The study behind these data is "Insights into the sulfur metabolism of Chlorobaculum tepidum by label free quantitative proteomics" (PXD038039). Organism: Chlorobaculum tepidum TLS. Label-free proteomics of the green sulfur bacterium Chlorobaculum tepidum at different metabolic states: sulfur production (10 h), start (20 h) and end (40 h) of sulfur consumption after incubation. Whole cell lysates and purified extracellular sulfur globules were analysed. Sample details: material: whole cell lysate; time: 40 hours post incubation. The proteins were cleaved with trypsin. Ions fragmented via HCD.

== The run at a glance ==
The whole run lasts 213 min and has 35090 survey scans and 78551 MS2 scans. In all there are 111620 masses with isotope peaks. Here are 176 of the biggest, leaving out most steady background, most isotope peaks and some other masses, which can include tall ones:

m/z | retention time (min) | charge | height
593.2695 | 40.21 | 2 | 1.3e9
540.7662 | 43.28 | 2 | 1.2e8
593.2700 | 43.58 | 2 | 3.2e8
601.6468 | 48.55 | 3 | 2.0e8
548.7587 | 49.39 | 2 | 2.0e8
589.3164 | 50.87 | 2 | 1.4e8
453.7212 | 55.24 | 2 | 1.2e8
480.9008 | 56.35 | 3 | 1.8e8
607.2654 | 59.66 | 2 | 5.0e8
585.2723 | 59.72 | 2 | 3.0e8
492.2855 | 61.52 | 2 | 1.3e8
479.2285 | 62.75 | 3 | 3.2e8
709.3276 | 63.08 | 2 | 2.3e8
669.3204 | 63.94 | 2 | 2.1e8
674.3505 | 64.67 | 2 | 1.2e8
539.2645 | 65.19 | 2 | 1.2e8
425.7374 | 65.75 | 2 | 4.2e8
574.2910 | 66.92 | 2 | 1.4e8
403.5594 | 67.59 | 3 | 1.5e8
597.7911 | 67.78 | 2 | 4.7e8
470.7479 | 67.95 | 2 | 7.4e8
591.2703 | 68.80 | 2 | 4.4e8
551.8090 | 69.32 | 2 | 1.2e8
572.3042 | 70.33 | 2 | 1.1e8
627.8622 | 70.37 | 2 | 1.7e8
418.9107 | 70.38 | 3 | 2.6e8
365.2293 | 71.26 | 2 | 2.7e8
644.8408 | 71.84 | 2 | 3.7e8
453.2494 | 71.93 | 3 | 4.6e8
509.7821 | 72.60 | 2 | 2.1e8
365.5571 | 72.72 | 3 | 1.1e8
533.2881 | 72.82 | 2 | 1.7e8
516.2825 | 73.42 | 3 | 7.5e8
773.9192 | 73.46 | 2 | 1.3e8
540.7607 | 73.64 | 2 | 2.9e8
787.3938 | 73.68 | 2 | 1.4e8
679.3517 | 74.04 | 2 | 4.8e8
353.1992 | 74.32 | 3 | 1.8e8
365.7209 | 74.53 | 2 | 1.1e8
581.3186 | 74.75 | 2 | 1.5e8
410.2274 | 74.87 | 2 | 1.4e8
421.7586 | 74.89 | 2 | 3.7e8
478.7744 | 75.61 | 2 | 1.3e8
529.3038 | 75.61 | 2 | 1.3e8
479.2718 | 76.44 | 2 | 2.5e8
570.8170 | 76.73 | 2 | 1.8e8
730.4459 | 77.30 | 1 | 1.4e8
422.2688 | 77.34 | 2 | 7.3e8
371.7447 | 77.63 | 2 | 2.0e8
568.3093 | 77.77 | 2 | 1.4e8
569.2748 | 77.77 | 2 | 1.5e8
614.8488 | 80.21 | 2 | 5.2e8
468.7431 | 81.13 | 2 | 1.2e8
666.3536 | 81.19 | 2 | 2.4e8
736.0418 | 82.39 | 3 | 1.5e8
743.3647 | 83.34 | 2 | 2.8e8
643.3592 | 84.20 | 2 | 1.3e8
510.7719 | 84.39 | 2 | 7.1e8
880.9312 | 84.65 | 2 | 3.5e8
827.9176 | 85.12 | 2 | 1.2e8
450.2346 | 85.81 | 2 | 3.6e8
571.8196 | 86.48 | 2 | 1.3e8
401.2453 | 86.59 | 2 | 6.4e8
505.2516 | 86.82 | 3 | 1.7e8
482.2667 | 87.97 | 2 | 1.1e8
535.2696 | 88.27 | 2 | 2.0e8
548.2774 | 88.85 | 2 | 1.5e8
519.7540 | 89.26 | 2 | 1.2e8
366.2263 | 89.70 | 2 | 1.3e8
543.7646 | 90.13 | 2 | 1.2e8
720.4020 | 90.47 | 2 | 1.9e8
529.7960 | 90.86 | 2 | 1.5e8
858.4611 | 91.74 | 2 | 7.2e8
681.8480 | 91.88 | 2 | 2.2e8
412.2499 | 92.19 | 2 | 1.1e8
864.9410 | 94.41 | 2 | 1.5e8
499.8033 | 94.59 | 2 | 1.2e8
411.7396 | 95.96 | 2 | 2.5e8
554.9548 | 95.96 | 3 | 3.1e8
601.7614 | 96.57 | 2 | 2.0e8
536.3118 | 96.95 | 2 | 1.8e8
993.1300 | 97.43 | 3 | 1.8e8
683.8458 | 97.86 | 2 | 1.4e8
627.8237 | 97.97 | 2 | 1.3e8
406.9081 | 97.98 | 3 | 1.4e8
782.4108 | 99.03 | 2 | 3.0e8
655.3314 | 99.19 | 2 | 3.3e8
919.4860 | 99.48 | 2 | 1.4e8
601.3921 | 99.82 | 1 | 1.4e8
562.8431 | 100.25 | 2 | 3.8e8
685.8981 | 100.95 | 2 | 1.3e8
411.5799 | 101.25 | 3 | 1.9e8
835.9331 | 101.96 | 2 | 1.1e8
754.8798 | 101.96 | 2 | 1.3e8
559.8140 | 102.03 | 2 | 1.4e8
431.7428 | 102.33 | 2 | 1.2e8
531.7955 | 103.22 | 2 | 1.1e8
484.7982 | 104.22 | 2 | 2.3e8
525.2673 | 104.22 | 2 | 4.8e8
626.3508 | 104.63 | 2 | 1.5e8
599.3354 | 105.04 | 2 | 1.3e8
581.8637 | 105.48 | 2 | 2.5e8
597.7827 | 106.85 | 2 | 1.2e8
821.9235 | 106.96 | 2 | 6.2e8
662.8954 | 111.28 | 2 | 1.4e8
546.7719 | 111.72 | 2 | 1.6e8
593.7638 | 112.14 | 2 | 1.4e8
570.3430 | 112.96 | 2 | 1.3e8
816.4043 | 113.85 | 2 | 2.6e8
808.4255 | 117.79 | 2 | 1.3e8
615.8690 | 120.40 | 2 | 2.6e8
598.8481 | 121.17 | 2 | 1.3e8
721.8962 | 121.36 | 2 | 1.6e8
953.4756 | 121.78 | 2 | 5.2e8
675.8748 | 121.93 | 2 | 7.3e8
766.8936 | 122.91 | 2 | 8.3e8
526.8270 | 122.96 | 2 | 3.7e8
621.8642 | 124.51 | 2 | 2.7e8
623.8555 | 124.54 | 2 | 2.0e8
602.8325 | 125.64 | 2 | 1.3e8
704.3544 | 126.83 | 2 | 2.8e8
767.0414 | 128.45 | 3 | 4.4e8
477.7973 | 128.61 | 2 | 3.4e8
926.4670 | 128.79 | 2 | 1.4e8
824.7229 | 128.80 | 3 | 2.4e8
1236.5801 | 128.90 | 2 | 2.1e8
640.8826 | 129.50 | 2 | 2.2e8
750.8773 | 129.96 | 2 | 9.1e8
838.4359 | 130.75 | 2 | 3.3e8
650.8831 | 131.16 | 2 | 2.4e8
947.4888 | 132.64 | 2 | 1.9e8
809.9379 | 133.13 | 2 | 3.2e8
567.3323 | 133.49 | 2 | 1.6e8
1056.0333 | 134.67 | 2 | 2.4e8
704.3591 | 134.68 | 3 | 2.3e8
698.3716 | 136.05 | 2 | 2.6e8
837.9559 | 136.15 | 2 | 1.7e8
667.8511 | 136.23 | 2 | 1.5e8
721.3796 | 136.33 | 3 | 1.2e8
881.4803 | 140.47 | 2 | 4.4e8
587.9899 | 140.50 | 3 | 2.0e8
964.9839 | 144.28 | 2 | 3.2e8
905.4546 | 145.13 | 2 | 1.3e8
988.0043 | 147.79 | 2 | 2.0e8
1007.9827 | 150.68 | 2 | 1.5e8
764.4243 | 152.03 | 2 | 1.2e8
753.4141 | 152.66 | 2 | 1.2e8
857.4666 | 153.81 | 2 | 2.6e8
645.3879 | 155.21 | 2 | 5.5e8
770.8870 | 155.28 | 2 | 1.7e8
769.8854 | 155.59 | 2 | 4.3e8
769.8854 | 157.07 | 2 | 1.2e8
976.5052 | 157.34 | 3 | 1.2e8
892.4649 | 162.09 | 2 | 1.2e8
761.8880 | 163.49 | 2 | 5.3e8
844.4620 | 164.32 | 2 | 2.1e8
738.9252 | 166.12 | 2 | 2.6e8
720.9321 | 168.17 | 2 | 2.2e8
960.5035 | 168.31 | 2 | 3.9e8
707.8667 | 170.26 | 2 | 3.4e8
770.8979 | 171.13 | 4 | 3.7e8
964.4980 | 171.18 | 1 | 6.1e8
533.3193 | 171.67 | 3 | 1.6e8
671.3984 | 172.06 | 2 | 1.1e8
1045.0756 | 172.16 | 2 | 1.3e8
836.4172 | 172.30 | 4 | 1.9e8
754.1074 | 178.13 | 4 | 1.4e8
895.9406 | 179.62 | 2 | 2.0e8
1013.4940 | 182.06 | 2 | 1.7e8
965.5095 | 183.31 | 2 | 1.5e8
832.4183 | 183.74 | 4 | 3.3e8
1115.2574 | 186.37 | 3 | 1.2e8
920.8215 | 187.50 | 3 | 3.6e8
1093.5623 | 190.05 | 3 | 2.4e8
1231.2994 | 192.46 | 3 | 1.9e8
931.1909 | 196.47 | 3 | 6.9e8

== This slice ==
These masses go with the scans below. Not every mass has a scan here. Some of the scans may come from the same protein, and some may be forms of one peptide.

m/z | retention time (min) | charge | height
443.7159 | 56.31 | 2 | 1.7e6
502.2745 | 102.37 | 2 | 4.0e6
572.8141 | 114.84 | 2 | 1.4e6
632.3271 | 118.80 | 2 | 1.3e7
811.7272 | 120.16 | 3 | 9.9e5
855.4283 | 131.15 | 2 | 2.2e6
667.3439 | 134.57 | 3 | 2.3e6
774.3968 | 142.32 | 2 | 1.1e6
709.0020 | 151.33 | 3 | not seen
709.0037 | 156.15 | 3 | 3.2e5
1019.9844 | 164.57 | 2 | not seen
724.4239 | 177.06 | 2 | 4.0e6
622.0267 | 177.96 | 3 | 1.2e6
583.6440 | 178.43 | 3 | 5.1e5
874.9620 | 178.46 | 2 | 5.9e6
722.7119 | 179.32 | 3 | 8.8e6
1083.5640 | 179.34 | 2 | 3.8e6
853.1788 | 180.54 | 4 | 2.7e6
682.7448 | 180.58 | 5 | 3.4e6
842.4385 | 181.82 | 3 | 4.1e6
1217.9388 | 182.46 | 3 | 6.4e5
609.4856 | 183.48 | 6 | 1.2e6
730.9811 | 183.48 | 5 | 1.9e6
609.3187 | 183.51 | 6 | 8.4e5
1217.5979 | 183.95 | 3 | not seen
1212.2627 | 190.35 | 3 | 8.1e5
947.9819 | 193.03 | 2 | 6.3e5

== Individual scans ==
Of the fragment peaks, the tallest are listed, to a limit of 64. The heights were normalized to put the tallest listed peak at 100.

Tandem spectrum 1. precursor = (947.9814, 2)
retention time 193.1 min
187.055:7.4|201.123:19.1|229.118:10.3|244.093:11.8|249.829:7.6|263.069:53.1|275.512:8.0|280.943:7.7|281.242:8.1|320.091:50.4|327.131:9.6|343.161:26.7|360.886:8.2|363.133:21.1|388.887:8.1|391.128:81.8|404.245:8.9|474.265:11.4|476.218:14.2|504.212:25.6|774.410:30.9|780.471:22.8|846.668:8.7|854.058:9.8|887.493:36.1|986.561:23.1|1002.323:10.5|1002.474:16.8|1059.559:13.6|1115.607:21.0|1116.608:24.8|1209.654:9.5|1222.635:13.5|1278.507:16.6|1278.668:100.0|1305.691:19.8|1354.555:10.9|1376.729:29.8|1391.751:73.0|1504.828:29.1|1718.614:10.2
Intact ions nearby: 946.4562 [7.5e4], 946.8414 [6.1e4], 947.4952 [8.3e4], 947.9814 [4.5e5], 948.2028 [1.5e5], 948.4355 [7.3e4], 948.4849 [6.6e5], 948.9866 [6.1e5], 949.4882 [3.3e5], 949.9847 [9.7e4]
Ion assignments:
ion	m/z
y4	474.265
y7 +SNV	774.410
y8 +L	887.493
y9 +V	986.561
y10 +E	1115.607
y11 +Y	1278.668
y12 +I	1391.751
y13 +I	1504.828
b2 +M[Oxidation]D	263.069
b3 +G	320.091
b4 +A	391.128
b5 +I	504.212
b4-CH4SO	327.131
a4	363.133
a5	476.218
LS internal	201.123
EV internal	229.118
DGA internal	244.093
y10 iso1	1116.608
Peptide: M[Oxidation]DGAIIYEVLSNVGLER
Match confidence: confident, 99%

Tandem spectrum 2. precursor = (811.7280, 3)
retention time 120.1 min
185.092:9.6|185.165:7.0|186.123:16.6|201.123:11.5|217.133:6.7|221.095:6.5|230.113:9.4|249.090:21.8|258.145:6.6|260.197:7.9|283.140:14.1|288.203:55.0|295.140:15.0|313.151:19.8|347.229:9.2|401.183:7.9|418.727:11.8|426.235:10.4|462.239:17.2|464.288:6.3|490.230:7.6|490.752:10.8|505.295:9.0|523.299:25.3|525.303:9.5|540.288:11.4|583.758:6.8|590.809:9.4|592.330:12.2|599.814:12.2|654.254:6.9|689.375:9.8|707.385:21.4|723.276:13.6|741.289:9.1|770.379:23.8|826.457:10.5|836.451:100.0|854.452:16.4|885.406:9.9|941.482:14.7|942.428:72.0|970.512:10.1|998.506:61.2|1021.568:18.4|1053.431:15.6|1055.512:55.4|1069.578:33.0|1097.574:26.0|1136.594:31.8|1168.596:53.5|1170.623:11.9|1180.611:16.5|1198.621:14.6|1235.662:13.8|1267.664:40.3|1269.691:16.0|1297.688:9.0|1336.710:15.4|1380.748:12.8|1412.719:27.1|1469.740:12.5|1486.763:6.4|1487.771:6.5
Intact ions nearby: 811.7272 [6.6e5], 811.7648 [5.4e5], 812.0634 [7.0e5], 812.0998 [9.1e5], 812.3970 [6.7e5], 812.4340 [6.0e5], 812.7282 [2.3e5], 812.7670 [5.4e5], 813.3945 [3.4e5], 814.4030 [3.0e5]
Ion assignments:
ion	m/z
y2 +IR	288.203
y4 +HD	540.288
y6 +TE	770.379
y7 +D	885.406
y8 +G	942.428
y9 +I	1055.512
y10 +I	1168.596
y11 +V	1267.664
y12 +I	1380.748
b2 +M[Oxidation]T	249.090
b6	654.254
b7 +S	741.289
b10 +PSQ	1053.431
b2-CH4SO	185.092
b4-CH4SO	313.151
b7-H2O	723.276
a2	221.095
TGA internal	230.113
PSQI internal	426.235
PSQIV internal	525.303
Peptide: M[Oxidation]TGANYSPSQIVIIGDTEHDIR
Match confidence: confident, 99%

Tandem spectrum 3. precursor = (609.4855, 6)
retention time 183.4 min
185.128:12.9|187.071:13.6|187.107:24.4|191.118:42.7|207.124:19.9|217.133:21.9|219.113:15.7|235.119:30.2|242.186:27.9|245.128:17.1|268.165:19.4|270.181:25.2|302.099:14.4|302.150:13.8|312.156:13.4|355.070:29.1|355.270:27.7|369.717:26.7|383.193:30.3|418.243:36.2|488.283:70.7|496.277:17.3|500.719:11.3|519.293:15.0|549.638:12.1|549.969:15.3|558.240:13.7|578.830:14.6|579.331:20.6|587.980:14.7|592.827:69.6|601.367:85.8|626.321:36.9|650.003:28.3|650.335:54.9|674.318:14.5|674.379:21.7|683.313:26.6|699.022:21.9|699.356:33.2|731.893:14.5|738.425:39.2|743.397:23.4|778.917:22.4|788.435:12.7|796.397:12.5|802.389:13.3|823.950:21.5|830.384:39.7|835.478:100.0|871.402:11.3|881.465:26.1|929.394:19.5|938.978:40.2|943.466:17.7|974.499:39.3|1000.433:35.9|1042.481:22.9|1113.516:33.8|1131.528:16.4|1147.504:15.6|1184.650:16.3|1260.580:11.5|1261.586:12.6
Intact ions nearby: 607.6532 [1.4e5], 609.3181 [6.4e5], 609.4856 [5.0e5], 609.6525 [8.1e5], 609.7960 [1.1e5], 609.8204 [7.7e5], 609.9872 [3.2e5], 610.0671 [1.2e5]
Ion assignments:
ion	m/z
y4	488.283
y5 +I	601.367
y6 +H	738.425
y6++	369.717
y7 +P	835.478
y7++	418.243
y11++	674.379
y12++ +D	731.893
y13++ +L	788.435
y14++ +A	823.950
y14+++	549.638
y15++ +D	881.465
y15+++	587.980
y16++ +D	938.978
y16+++	626.321
y17++ +A	974.499
y17+++	650.003
y18+++ +F	699.022
b2 +LK	242.186
b3 +L	355.270
b9++	519.293
b10 +F	1184.650
b10++	592.827
b13++ +PFG	743.397
b14++ +A	778.917
AL internal	185.128
AD internal	187.071
AF-CO internal	191.118
PH-CO internal	207.124
FP-CO internal	217.133
AF internal	219.113
PH internal	235.119
FP internal	245.128
LPG internal	268.165
ADD internal	302.099
PFG internal	302.150
PGID internal	383.193
PGIDHY internal	683.313
y14+++ iso1	549.969
y17+++ iso1	650.335
y18+++ iso1	699.356
Peptide: LKLPGIDHYFPFGAFADDALDRNELPHIALER with an M+1 precursor
Match confidence: confident, 99%

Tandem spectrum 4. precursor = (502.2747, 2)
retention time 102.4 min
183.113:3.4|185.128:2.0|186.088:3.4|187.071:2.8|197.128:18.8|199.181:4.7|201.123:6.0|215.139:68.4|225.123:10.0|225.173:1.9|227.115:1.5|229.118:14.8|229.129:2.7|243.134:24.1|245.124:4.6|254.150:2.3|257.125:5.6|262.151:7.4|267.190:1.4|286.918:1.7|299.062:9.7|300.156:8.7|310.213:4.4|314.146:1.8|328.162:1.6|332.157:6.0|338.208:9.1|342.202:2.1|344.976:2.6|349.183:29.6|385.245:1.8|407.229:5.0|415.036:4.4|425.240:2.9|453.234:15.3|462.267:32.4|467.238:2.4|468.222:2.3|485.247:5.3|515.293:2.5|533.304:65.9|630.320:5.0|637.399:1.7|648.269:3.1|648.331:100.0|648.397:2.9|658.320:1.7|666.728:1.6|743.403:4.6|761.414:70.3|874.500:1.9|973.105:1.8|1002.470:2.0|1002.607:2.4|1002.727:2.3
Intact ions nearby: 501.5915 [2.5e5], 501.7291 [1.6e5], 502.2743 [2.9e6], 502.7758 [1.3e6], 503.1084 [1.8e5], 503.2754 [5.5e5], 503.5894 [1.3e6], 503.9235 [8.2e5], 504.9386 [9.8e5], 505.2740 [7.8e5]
Ion assignments:
ion	m/z
y2 +SR	262.151
y3 +S	349.183
y4 +L	462.267
y5 +A	533.304
y6 +D	648.331
y7 +L	761.414
y8 +L	874.500
b2 +EL	243.134
y2-NH3	245.124
y3-NH3	332.157
y5-H2O	515.293
y6-H2O	630.320
y7-H2O	743.403
b2-H2O	225.123
b3-H2O	338.208
b4-H2O	453.234
a2	215.139
LS-H2O internal	183.113
AL internal	185.128
DA internal	187.071
LS internal	201.123
LD internal	229.118
LDA internal	300.156
LLD internal	342.202
Peptide: ELLDALSSR
Match confidence: confident, 99%

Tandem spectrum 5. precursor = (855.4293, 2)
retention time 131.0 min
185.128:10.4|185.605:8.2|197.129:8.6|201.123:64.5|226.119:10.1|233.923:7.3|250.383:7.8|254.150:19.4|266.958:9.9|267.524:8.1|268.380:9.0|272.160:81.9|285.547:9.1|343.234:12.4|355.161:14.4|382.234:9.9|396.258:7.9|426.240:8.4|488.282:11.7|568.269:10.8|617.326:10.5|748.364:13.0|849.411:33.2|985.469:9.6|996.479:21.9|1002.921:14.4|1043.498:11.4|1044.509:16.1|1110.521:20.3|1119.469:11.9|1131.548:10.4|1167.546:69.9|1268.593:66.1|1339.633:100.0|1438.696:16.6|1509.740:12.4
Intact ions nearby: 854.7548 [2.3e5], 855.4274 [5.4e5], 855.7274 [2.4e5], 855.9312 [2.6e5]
Ion assignments:
ion	m/z
y4	488.282
y5 +E	617.326
y6 +M	748.364
y7 +T	849.411
y8 +F	996.479
y9 +N	1110.521
y10 +G	1167.546
y11 +T	1268.593
y12 +A	1339.633
y13 +V	1438.696
y14 +A	1509.740
b2 +SI	201.123
b3 +A	272.160
b3-H2O	254.150
IA internal	185.128
Peptide: SIAVATGNFTMEELAR
Match confidence: confident, 99%

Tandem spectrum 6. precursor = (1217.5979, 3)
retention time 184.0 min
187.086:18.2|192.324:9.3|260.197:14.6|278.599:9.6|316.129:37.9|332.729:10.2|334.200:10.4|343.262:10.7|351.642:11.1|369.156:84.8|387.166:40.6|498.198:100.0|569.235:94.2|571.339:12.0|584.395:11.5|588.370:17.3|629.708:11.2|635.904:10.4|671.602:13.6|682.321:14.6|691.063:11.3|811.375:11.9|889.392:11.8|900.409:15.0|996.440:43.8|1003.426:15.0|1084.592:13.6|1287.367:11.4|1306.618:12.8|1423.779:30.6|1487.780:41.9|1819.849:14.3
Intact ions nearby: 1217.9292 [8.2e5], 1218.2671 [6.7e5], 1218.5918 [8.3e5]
Ion assignments:
ion	m/z
y2 +LK	260.197
y5 +QSL	588.370
y13	1487.780
b3 +[Gln->pyro-Glu]-QAW	369.156
b4 +E	498.198
b5 +A	569.235
b6 +I	682.321
b9 +EQG	996.440
y10-CH4SO	1084.592
y13-CH4SO	1423.779
WE internal	316.129
AWE internal	387.166
Peptide: [Gln->pyro-Glu]-QAWEAIEQGISIETWAETHPELQAM[Oxidation]VDQSLLK
Match confidence: probable, 90%

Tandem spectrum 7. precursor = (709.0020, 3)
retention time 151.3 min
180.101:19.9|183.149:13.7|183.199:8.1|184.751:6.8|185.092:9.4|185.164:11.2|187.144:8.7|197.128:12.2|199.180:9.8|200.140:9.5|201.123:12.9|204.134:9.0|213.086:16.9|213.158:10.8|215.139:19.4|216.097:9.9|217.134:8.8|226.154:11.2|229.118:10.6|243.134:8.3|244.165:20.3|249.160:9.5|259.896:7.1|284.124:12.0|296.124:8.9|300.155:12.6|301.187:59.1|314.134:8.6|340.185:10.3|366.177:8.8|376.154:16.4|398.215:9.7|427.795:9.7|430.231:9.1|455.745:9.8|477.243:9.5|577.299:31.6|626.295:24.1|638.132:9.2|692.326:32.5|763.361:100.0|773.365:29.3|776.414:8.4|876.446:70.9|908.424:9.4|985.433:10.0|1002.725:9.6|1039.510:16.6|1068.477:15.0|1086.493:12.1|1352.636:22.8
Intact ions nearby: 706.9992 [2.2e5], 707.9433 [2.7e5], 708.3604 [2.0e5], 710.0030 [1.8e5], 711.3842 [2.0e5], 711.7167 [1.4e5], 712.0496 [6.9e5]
Ion assignments:
ion	m/z
y2 +PK	244.165
y3 +G	301.187
y4 +E	430.231
y5 +F	577.299
y6 +D	692.326
y7 +A	763.361
y8 +L	876.446
y9 +Y	1039.510
y12 +PDT	1352.636
b3 +LM[Oxidation]D	376.154
b5 +IH	626.295
b6 +F	773.365
b9 +PDT	1086.493
y2-H2O	226.154
b2-CH4SO	197.128
b9-H2O	1068.477
PD-CO internal	185.092
DI-CO internal	201.123
PD internal	213.086
DI internal	229.118
EGP internal	284.124
PDT-H2O internal	296.124
LAD internal	300.155
PDT internal	314.134
DIH internal	366.177
Peptide: LM[Oxidation]DIHFPDTYLADFEGPK
Match confidence: confident, 98%

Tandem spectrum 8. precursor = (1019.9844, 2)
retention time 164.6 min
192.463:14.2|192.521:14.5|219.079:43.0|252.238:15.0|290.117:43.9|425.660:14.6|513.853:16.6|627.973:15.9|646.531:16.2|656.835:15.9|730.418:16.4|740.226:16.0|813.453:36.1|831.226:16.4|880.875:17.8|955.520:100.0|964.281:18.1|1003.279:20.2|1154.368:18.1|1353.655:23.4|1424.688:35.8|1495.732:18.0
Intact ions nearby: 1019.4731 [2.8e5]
Ion assignments: no assignments
Peptide: not identified

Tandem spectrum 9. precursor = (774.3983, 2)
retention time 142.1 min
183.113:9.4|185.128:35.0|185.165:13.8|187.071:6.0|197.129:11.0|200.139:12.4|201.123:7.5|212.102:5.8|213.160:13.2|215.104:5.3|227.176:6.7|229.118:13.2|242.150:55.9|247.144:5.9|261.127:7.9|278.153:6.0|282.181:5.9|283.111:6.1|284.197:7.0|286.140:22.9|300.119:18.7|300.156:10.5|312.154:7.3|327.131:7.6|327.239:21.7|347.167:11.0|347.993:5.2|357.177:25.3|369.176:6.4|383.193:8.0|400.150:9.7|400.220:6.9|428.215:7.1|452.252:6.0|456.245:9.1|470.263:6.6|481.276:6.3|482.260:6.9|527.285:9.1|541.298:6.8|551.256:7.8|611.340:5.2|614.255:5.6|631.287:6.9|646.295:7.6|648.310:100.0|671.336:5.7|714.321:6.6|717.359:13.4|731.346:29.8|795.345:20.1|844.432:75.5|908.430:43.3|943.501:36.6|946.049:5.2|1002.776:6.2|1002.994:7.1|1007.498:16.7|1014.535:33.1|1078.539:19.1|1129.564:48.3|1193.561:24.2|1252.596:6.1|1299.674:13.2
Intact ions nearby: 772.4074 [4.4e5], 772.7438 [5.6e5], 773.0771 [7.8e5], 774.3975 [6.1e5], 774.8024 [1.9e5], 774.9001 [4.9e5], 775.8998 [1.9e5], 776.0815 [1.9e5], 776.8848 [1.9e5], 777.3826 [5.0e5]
Ion assignments:
ion	m/z
y3 +GDR	347.167
y5 +GF	551.256
y6 +P	648.310
y7 +M[Oxidation]	795.345
y8 +I	908.430
y9 +V	1007.498
y10 +A	1078.539
y11 +D	1193.561
b2 +LA	185.128
b3 +G	242.150
b5 +LD	470.263
b6 +A	541.298
y6-NH3	631.287
y7-CH4SO	731.346
y8-CH4SO	844.432
y9-CH4SO	943.501
y10-CH4SO	1014.535
y11-CH4SO	1129.564
y13-CH4SO	1299.674
b5-H2O	452.252
AVI internal	284.197
GLD internal	286.140
LDA internal	300.156
AGLD internal	357.177
Peptide: LAGLDAVIM[Oxidation]PGFGDR
Match confidence: confident, 99%

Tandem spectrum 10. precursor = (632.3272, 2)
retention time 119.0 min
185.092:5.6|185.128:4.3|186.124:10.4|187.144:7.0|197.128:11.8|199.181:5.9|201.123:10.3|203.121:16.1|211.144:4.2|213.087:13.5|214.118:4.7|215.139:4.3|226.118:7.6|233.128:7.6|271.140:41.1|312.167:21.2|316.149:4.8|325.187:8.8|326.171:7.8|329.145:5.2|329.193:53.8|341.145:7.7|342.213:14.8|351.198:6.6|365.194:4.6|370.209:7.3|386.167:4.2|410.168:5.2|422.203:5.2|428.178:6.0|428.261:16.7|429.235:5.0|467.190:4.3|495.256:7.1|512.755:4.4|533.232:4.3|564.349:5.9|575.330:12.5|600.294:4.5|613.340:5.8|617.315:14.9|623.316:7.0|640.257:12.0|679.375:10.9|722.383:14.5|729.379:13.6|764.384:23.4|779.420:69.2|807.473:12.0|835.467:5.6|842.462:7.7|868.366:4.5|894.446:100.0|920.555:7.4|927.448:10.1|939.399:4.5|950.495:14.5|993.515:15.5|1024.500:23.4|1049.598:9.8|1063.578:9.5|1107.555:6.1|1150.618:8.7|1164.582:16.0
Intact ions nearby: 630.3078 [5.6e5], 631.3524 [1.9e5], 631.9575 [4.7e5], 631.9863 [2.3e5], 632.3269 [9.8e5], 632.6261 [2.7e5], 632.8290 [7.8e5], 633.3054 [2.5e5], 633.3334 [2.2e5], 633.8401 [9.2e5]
Ion assignments:
ion	m/z
y3 +PGR	329.193
y4 +V	428.261
y5 +F	575.330
y7 +FG	779.420
y8 +D	894.446
y9 +V	993.515
y10 +N	1107.555
y11 +G	1164.582
b3 +VGN	271.140
b4 +V	370.209
y3-NH3	312.167
a4	342.213
precursor-H2O++	623.316
NV-CO internal	186.124
VP internal	197.128
NV internal	214.118
NVD internal	329.145
GNVD internal	386.167
DFGF internal	467.190
Peptide: VGNVDFGFVPGR
Match confidence: confident, 99%

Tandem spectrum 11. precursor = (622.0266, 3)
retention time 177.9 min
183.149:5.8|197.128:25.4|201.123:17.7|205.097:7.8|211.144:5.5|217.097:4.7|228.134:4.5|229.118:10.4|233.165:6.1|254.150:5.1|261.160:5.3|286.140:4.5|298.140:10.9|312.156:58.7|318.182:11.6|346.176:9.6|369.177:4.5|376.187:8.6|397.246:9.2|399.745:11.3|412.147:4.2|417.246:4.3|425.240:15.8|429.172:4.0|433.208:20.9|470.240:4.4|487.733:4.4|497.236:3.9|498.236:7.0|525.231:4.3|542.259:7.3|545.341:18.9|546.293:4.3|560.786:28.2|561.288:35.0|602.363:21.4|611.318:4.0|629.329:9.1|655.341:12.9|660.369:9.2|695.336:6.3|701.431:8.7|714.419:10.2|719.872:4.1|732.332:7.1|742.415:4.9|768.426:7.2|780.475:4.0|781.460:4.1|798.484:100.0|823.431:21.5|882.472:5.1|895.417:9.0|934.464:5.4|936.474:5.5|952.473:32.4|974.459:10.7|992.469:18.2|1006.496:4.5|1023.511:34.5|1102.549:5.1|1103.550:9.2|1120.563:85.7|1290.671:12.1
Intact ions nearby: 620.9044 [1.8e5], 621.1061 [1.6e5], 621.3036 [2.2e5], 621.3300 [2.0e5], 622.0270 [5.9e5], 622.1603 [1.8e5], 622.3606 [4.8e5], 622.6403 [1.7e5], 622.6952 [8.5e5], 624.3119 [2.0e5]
Ion assignments:
ion	m/z
y5	545.341
y6 +G	602.363
y7 +V	701.431
y8 +P	798.484
y8++	399.745
b5	429.172
b6 +L	542.259
b7 +L	655.341
b8 +I	768.426
b9 +N	882.472
y8-H2O	780.475
y8-NH3	781.460
b5-NH3	412.147
b6-NH3	525.231
b10-NH3	936.474
PVG internal	254.150
Peptide: N[Deamidated]GANALLINALPVGLSAVR
Match confidence: possible, 60%
Competing matches: NGAN[Deamidated]ALLINALPVGLSAVR [unlikely, 30%]
The site of the modification is ambiguous.

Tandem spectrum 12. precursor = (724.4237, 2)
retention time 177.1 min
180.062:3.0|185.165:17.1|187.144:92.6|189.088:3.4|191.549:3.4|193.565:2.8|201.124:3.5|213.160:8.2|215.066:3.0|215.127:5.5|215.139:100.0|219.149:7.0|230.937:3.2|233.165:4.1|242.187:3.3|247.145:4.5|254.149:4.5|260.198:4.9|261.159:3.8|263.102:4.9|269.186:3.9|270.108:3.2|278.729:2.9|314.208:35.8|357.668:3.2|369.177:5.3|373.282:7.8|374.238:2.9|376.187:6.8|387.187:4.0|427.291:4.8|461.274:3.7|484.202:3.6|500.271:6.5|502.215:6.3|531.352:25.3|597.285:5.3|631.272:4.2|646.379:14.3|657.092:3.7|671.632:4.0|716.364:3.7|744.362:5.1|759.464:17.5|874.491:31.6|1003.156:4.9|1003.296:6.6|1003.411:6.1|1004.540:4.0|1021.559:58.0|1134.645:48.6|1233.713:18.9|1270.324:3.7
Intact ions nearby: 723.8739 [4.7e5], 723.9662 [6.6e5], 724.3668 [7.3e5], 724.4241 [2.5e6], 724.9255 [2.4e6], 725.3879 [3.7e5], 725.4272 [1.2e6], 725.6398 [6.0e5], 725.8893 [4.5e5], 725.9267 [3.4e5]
Ion assignments:
ion	m/z
y2 +LK	260.198
y3 +L	373.282
y5 +GT	531.352
y6 +D	646.379
y7 +I	759.464
y8 +D	874.491
y9 +F	1021.559
y10 +L	1134.645
y11 +V	1233.713
b2 +TL	215.139
b3 +V	314.208
b4 +L	427.291
y2-H2O	242.187
y9-NH3	1004.540
a2	187.144
LV-CO internal	185.165
LV internal	213.160
LF-CO internal	233.165
LF internal	261.159
FD internal	263.102
LFD internal	376.187
IDGT internal	387.187
Peptide: TLVLFDIDGTLLK
Match confidence: confident, 99%

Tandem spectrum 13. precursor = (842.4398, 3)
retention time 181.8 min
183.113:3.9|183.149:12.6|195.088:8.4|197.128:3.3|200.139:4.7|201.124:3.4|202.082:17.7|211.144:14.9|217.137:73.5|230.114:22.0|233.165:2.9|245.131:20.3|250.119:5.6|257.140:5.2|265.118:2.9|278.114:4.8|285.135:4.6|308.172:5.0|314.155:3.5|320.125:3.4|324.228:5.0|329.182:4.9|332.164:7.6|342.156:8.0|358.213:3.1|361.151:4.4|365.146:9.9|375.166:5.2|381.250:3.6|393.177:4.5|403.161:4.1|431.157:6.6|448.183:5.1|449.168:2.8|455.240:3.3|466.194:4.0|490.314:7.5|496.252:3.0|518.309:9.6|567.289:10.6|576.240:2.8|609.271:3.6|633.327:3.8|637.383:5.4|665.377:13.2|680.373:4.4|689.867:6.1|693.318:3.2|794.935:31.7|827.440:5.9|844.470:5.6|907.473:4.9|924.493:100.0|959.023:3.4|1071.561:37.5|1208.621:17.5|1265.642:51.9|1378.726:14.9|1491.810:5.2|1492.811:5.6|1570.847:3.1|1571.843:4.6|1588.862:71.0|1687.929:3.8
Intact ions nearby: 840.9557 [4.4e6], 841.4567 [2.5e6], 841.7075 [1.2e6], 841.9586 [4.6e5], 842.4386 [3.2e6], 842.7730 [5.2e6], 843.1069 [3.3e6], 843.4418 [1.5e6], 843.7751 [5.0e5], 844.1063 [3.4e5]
Ion assignments:
ion	m/z
y4	496.252
y5 +A	567.289
y6 +I	680.373
y7 +F	827.440
y8 +P	924.493
y9 +F	1071.561
y10 +H	1208.621
y11 +G	1265.642
y11++	633.327
y12 +I	1378.726
y12++	689.867
y13 +L	1491.810
y14 +P	1588.862
y14++	794.935
y15 +V	1687.929
y15++	844.470
y17++ +TQ	959.023
b2 +ML	245.131
b3 +S	332.164
b5 +NY	609.271
y8-NH3	907.473
y14-H2O	1570.847
y14-NH3	1571.843
b3-H2O	314.155
a2	217.137
LS-H2O internal	183.113
PL-CO internal	183.149
GH internal	195.088
VP internal	197.128
LS internal	201.124
SN internal	202.082
PL internal	211.144
TQ internal	230.114
NY-CO internal	250.119
HF-CO internal	257.140
YT internal	265.118
NY internal	278.114
HF internal	285.135
IGH internal	308.172
PLI internal	324.228
TQV internal	329.182
GHF internal	342.156
PFI internal	358.213
SNY internal	365.146
YTQ-H2O internal	375.166
PLIG internal	381.250
YTQ internal	393.177
IGHF internal	455.240
SNYT internal	466.194
PLIGH internal	518.309
PLIGHF internal	665.377
y13 iso1	1492.811
Peptide: MLSNYTQVPLIGHFPFIASFSR
Match confidence: confident, 99%

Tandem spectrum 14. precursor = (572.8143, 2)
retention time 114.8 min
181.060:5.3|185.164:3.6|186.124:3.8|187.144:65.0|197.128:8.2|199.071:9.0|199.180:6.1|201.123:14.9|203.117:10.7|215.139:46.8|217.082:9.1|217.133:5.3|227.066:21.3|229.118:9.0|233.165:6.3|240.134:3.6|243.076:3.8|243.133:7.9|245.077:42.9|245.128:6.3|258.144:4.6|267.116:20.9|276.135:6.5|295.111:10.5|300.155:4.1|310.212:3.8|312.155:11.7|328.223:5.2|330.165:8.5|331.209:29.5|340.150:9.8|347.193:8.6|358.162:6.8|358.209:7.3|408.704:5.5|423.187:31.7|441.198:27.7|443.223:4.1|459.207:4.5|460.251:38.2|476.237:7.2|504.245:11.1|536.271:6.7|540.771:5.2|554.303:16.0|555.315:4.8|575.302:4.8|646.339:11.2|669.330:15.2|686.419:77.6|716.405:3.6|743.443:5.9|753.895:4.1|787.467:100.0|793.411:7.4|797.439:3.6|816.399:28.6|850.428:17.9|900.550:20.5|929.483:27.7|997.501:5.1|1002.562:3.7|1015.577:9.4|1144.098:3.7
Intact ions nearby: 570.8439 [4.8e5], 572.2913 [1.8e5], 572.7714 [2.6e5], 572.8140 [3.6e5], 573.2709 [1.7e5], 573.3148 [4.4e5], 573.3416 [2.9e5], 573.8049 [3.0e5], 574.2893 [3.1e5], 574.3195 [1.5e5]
Ion assignments:
ion	m/z
y3 +GVR	331.209
y4 +E	460.251
y6 +LL	686.419
y7 +T	787.467
y8 +I	900.550
y9 +D	1015.577
b2 +ED	245.077
b3 +I	358.162
b4 +T	459.207
y4-NH3	443.223
b2-H2O	227.066
b3-H2O	340.150
b4-H2O	441.198
a2	217.082
a3	330.165
IT-CO internal	187.144
IT-H2O internal	197.128
DI-CO internal	201.123
IT internal	215.139
DI internal	229.118
LE internal	243.133
LEG internal	300.155
ITL-H2O internal	310.212
ITL internal	328.223
Peptide: EDITLLEGVR
Match confidence: confident, 99%

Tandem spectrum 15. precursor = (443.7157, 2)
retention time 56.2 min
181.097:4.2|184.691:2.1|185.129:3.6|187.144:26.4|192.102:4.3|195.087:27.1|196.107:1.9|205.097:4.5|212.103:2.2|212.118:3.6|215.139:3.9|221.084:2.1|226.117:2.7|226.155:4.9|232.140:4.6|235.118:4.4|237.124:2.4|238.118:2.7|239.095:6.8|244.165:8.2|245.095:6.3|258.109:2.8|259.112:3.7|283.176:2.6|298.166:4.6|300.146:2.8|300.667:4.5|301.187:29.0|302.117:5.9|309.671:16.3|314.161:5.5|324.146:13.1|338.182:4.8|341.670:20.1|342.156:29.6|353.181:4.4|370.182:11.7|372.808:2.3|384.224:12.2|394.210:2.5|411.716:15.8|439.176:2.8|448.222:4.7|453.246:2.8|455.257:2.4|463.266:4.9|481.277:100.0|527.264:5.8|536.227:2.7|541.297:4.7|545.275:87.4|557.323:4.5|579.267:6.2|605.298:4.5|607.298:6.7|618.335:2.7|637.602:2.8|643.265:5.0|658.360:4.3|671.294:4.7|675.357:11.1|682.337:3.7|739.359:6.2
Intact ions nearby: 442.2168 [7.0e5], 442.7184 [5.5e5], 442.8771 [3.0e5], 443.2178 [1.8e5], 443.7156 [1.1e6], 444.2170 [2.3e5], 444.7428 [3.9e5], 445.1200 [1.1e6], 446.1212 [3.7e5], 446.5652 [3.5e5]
Ion assignments:
ion	m/z
y2 +PK	244.165
y3 +G	301.187
y4 +M[Oxidation]	448.222
y5 +P	545.275
y6 +H	682.337
y6++	341.670
y7 +G	739.359
y7++	370.182
b2 +FG	205.097
b3 +H	342.156
b6 +PM[Oxidation]G	643.265
y2-H2O	226.155
y3-H2O	283.176
y4-CH4SO	384.224
y5-CH4SO	481.277
y6-CH4SO	618.335
y6-CH4SO++	309.671
y7-CH4SO	675.357
y7-CH4SO++	338.182
b3-H2O	324.146
b6-CH4SO	579.267
a3	314.161
precursor-CH4SO++	411.716
PM[Oxidation]G internal	302.117
GHPM[Oxidation] internal	439.176
Peptide: FGHPM[Oxidation]GPK
Match confidence: confident, 99%

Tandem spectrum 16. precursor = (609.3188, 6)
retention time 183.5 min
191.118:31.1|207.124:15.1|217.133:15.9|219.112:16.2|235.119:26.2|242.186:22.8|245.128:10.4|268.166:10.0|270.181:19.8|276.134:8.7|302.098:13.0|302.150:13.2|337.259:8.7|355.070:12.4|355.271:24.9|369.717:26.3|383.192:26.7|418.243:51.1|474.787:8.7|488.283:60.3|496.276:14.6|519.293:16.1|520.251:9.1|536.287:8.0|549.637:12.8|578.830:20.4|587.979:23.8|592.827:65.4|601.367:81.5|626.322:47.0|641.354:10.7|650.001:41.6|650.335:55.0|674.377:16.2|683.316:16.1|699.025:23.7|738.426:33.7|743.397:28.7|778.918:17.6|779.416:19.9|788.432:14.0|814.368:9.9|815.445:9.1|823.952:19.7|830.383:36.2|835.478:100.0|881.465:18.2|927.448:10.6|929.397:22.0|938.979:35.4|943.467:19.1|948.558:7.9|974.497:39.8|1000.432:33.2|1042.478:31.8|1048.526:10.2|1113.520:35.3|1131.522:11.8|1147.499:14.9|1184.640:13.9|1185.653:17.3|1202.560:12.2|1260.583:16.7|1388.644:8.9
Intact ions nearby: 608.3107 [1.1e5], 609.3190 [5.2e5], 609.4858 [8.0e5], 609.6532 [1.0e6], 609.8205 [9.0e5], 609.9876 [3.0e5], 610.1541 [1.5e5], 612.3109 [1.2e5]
Ion assignments:
ion	m/z
y4	488.283
y5 +I	601.367
y6 +H	738.426
y6++	369.717
y7 +P	835.478
y7++	418.243
y8 +L	948.558
y8++	474.787
y11++ +RNE	674.377
y13++ +LD	788.432
y14++ +A	823.952
y14+++	549.637
y15++ +D	881.465
y15+++	587.979
y16++ +D	938.979
y16+++	626.322
y17++ +A	974.497
y17+++	650.001
y18+++ +F	699.025
b2 +LK	242.186
b3 +L	355.271
b9++	519.293
b10 +F	1184.640
b10++	592.827
b11++ +P	641.354
b13++ +FG	743.397
b14++ +A	778.918
y14-NH3++	815.445
b3-H2O	337.259
AF-CO internal	191.118
PH-CO internal	207.124
FP-CO internal	217.133
AF internal	219.112
PH internal	235.119
FP internal	245.128
LPG internal	268.166
FGA internal	276.134
ADD internal	302.098
PFG internal	302.150
PGID internal	383.192
PGIDH internal	520.251
PGIDHY internal	683.316
y17+++ iso1	650.335
b14++ iso1	779.416
b10 iso1	1185.653
Peptide: LKLPGIDHYFPFGAFADDALDRNELPHIALER
Match confidence: confident, 99%

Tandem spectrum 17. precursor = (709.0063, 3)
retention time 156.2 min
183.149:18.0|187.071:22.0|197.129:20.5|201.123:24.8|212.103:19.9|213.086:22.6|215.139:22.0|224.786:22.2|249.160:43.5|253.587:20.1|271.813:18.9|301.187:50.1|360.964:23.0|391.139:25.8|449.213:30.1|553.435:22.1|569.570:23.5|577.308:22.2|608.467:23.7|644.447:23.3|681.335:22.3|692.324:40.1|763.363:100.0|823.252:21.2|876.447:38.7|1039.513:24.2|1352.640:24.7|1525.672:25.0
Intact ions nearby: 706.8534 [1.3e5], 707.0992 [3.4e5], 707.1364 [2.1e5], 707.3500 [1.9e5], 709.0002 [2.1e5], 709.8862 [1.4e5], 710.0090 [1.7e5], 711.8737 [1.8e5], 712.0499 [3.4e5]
Same precursor as scan 7, but 5 min later. The peaks in common include scan 7's y3, y6, y7, y8, y9 and y12.
Ion assignments:
ion	m/z
y3 +GPK	301.187
y6 +DFE	692.324
y7 +A	763.363
y8 +L	876.447
y9 +Y	1039.513
y12 +PDT	1352.640
b2-CH4SO	197.129
Peptide: LM[Oxidation]DIHFPDTYLADFEGPK
Match confidence: probable, 90%

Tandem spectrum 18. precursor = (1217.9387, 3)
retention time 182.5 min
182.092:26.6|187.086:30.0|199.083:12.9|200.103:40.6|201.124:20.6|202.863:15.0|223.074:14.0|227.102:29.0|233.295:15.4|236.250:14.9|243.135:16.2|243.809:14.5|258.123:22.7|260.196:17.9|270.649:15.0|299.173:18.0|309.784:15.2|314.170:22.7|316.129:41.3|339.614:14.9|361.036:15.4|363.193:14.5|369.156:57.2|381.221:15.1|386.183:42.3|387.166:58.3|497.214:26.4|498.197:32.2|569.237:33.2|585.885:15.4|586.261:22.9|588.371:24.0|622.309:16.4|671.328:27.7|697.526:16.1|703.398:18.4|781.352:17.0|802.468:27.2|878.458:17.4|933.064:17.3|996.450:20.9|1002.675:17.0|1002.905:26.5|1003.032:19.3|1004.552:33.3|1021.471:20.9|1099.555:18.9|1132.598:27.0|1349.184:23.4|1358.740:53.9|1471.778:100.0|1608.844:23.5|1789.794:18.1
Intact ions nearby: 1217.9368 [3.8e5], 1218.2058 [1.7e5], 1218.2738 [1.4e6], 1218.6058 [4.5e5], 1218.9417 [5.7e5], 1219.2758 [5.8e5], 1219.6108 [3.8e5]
Ion assignments:
ion	m/z
y2 +LK	260.196
y5 +QSL	588.371
y6 +D	703.398
y7 +V	802.468
y9 +AM	1004.552
y10 +Q	1132.598
y13 +PEL	1471.778
y14 +H	1608.844
b2 +QA	200.103
b3 +W	386.183
b5 +EA	586.261
b2-H2O	182.092
b3-NH3	369.156
b4-H2O	497.214
b4-NH3	498.197
b5-NH3	569.237
b9-NH3	996.450
IS internal	201.124
PE internal	227.102
IE internal	243.135
AW internal	258.123
QGI internal	299.173
EAI internal	314.170
WE internal	316.129
AWE internal	387.166
Peptide: QAWEAIEQGISIETWAETHPELQAMVDQSLLK
Match confidence: probable, 90%

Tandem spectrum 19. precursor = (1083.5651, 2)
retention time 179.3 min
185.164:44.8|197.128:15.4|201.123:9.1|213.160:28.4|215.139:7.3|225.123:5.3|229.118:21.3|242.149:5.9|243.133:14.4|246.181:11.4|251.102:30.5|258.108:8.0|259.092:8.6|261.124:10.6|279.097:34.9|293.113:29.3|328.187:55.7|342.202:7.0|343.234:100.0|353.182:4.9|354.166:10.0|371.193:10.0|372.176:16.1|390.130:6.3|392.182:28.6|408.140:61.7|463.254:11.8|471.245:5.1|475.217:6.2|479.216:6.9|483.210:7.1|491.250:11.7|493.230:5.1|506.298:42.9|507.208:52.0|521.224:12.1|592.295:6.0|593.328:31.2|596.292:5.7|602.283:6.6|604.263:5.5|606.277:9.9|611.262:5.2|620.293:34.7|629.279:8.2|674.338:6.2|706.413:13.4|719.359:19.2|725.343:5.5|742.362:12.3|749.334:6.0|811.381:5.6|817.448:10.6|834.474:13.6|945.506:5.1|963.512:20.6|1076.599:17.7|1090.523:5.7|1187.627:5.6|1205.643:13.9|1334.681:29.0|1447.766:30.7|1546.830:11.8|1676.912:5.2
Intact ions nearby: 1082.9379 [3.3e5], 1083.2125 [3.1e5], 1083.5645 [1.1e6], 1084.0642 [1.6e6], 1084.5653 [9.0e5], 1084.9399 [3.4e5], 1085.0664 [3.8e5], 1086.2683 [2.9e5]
Ion assignments:
ion	m/z
y2 +VK	246.181
y3 +P	343.234
y4 +Y	506.298
y5 +S	593.328
y6 +L	706.413
y7 +Q	834.474
y8 +E	963.512
y9 +L	1076.599
y10 +E	1205.643
y11 +E	1334.681
y12 +I	1447.766
y13 +V	1546.830
b2 +VI	213.160
b3 +D	328.187
b4 +Y	491.250
b5 +E	620.293
b6 +V	719.359
b9 +IEE	1090.523
y7-NH3	817.448
y8-H2O	945.506
y10-H2O	1187.627
b5-H2O	602.283
a2	185.164
a4	463.254
a5	592.295
PV internal	197.128
LS internal	201.123
IE-CO internal	215.139
IE-H2O internal	225.123
ID internal	229.118
QL internal	242.149
IE internal	243.133
SY internal	251.102
EQ internal	258.108
EE internal	259.092
YP internal	261.124
DY internal	279.097
YE internal	293.113
EVI internal	342.202
LEQ-H2O internal	353.182
IEE-H2O internal	354.166
LEQ internal	371.193
IEE internal	372.176
DYE-H2O internal	390.130
IDY internal	392.182
DYE internal	408.140
EVIE internal	471.245
DYEV internal	507.208
IDYE internal	521.224
Peptide: VIDYEVIEELEQLSYPVK
Match confidence: confident, 99%

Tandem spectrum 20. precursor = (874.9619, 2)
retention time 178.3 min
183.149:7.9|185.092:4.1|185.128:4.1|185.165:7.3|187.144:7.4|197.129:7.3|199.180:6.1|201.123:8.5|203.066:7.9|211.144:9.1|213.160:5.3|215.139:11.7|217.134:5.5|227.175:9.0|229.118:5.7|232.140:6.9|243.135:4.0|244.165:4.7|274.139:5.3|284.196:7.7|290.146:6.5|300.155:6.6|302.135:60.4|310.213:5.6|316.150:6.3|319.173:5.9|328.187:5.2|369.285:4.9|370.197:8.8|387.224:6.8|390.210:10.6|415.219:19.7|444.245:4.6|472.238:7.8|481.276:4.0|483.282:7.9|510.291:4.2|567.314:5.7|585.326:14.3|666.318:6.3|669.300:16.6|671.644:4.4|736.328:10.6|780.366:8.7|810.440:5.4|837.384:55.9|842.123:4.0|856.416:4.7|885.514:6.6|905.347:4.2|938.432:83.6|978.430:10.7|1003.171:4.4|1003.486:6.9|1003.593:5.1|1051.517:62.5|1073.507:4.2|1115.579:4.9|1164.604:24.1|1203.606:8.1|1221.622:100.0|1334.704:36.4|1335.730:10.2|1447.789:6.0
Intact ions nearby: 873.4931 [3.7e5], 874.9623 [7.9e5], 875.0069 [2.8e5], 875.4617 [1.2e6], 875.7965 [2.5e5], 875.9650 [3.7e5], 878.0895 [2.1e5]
Ion assignments:
ion	m/z
y2 +GR	232.140
y3 +S	319.173
y4 +A	390.210
y6 +FE	666.318
y7 +N	780.366
y8 +G	837.384
y9 +T	938.432
y10 +L	1051.517
y11 +L	1164.604
y12 +G	1221.622
y13 +L	1334.704
y14 +L	1447.789
b2 +SD	203.066
b3 +V	302.135
b4 +L	415.219
b6 +LG	585.326
y12-H2O	1203.606
b5-H2O	510.291
b6-H2O	567.314
a3	274.139
a4	387.224
VL-CO internal	185.165
LT-CO internal	187.144
LT-H2O internal	197.129
LL-CO internal	199.180
VL internal	213.160
LT internal	215.139
LL internal	227.175
LLG internal	284.196
DVL internal	328.187
Peptide: SDVLLGLLTGNFEASGR
Match confidence: confident, 99%

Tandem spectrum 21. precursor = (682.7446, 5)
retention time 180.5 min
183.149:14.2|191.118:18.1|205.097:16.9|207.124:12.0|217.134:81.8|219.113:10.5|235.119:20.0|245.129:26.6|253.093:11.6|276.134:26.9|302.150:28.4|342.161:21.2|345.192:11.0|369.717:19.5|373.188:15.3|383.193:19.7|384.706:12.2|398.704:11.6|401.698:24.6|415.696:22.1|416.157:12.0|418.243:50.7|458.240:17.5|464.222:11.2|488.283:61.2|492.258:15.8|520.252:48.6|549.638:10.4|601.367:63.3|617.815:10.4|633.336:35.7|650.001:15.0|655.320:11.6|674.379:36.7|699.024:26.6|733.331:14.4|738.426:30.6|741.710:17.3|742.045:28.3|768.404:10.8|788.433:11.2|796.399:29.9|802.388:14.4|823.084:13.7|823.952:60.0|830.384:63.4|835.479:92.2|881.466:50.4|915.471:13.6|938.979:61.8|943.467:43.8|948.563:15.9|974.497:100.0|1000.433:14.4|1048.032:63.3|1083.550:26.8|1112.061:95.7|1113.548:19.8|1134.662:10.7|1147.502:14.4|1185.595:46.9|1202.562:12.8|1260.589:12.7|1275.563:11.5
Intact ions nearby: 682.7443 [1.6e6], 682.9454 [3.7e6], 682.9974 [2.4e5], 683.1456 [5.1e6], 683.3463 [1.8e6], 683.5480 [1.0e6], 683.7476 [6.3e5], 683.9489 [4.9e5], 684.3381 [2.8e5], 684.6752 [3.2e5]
Compared with scan 16, this peptide measures about 241.18 Da lighter. Recurring here: scan 16's y13++, y14++, y14+++, y15++, y16++, y17++, y17+++ and y18+++. Shifted by that mass, divided by the ion's charge: that scan's b9++ to 398.704 (b7++ here), b10 to 943.467 (b8 here).
Ion assignments:
ion	m/z
y4	488.283
y5 +I	601.367
y6 +H	738.426
y6++	369.717
y7 +P	835.479
y7++	418.243
y8 +L	948.563
y11++ +RNE	674.379
y13++ +LD	788.433
y14++ +A	823.952
y14+++	549.638
y15++ +D	881.466
y16++ +D	938.979
y17++ +A	974.497
y17+++	650.001
y18++ +F	1048.032
y18+++	699.024
y19++ +A	1083.550
y20++ +G	1112.061
y20+++	741.710
y21++ +F	1185.595
y22+++ +P	823.084
b6	633.336
b7 +Y	796.399
b7++	398.704
b8 +F	943.467
a2	183.149
a7	768.404
a8	915.471
AF-CO internal	191.118
FG internal	205.097
PH-CO internal	207.124
FP-CO internal	217.134
AF internal	219.113
PH internal	235.119
FP internal	245.129
DH internal	253.093
FGA internal	276.134
PFG internal	302.150
PFGA internal	373.188
PGID internal	383.193
DHY internal	416.157
PGIDH internal	520.252
y20+++ iso1	742.045
Peptide: LPGIDHYFPFGAFADDALDRNELPHIALER
Match confidence: confident, 99%

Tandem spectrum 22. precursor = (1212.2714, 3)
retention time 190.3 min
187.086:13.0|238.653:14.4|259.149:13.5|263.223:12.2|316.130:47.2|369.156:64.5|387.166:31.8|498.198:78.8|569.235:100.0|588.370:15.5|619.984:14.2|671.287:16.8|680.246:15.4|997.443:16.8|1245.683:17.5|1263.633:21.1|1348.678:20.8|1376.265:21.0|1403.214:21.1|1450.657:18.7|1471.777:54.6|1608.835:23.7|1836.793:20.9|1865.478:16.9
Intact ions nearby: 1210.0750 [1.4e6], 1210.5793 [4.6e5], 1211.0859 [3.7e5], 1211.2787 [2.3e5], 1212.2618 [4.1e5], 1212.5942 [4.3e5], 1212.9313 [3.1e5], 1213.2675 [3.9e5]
Compared with scan 6, this peptide measures about 15.98 Da lighter. The peaks in common include scan 6's b3, b4, b5 and y5. Shifted by that mass: scan 6's y13 to 1471.777.
Ion assignments:
ion	m/z
y5	588.370
y11	1245.683
y13 +PE	1471.777
y14 +H	1608.835
y22++	1263.633
y24++ +GI	1348.678
b3 +[Gln->pyro-Glu]-QAW	369.156
b4 +E	498.198
b5 +A	569.235
WE internal	316.130
AWE internal	387.166
Peptide: [Gln->pyro-Glu]-QAWEAIEQGISIETWAETHPELQAMVDQSLLK
Match confidence: probable, 90%

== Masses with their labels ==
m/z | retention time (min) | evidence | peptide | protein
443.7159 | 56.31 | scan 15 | FGHPM[Oxidation]GPK | CT1772
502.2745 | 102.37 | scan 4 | ELLDALSSR | Hydrolase, haloacid dehalogenase-like family (Q8KBS5)
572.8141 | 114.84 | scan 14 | EDITLLEGVR | Hydrolase, haloacid dehalogenase-like family (Q8KBS5)
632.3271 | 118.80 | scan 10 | VGNVDFGFVPGR | CT1772
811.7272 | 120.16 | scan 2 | M[Oxidation]TGANYSPSQIVIIGDTEHDIR | Hydrolase, haloacid dehalogenase-like family (Q8KBS5)
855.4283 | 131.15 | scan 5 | SIAVATGNFTMEELAR | Hydrolase, haloacid dehalogenase-like family (Q8KBS5)
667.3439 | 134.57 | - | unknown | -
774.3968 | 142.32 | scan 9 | LAGLDAVIM[Oxidation]PGFGDR | CT1772
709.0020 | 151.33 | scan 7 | LM[Oxidation]DIHFPDTYLADFEGPK | CT1772
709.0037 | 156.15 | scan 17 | LM[Oxidation]DIHFPDTYLADFEGPK | CT1772
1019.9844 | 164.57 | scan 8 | unknown | -
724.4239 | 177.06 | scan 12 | TLVLFDIDGTLLK | Hydrolase, haloacid dehalogenase-like family (Q8KBS5)
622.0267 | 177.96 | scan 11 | N[Deamidated]GANALLINALPVGLSAVR (site uncertain) | CT1772
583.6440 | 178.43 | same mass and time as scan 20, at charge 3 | SDVLLGLLTGNFEASGR | Hydrolase, haloacid dehalogenase-like family (Q8KBS5)
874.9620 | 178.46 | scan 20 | SDVLLGLLTGNFEASGR | Hydrolase, haloacid dehalogenase-like family (Q8KBS5)
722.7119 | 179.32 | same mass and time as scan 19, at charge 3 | VIDYEVIEELEQLSYPVK | CT1772
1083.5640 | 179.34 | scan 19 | VIDYEVIEELEQLSYPVK | CT1772
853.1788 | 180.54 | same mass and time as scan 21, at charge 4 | LPGIDHYFPFGAFADDALDRNELPHIALER | Hydrolase, haloacid dehalogenase-like family (Q8KBS5)
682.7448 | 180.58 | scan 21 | LPGIDHYFPFGAFADDALDRNELPHIALER | Hydrolase, haloacid dehalogenase-like family (Q8KBS5)
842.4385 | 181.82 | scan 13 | MLSNYTQVPLIGHFPFIASFSR | CT1772
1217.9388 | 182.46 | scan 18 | QAWEAIEQGISIETWAETHPELQAMVDQSLLK | CT1772
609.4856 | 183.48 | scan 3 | LKLPGIDHYFPFGAFADDALDRNELPHIALER with an M+1 precursor | Hydrolase, haloacid dehalogenase-like family (Q8KBS5)
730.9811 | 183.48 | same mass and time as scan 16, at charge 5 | LKLPGIDHYFPFGAFADDALDRNELPHIALER | Hydrolase, haloacid dehalogenase-like family (Q8KBS5)
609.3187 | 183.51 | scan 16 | LKLPGIDHYFPFGAFADDALDRNELPHIALER | Hydrolase, haloacid dehalogenase-like family (Q8KBS5)
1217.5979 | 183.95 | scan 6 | [Gln->pyro-Glu]-QAWEAIEQGISIETWAETHPELQAM[Oxidation]VDQSLLK | CT1772
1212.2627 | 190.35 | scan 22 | [Gln->pyro-Glu]-QAWEAIEQGISIETWAETHPELQAMVDQSLLK | CT1772
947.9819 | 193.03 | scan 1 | M[Oxidation]DGAIIYEVLSNVGLER | Hydrolase, haloacid dehalogenase-like family (Q8KBS5)

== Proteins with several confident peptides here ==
- Scans 1, 2, 3, 4, 5, 12, 14, 16, 20 and 21: 9 peptides of Hydrolase, haloacid dehalogenase-like family (CT1708, Q8KBS5). These scans cover residues 4-16, 48-64, 89-124, 127-158, 162-183 and 192-207 of its 233 residues.
- Scans 6, 7, 9, 10, 11, 13, 15, 17, 18, 19 and 22: 8 peptides of Ribulose bisphosphate carboxylase-like protein (CT1772, Q8KBL4). These scans cover residues 67-84, 132-149, 256-296, 313-327, 372-383, 386-393 and 401-432 of its 435 residues.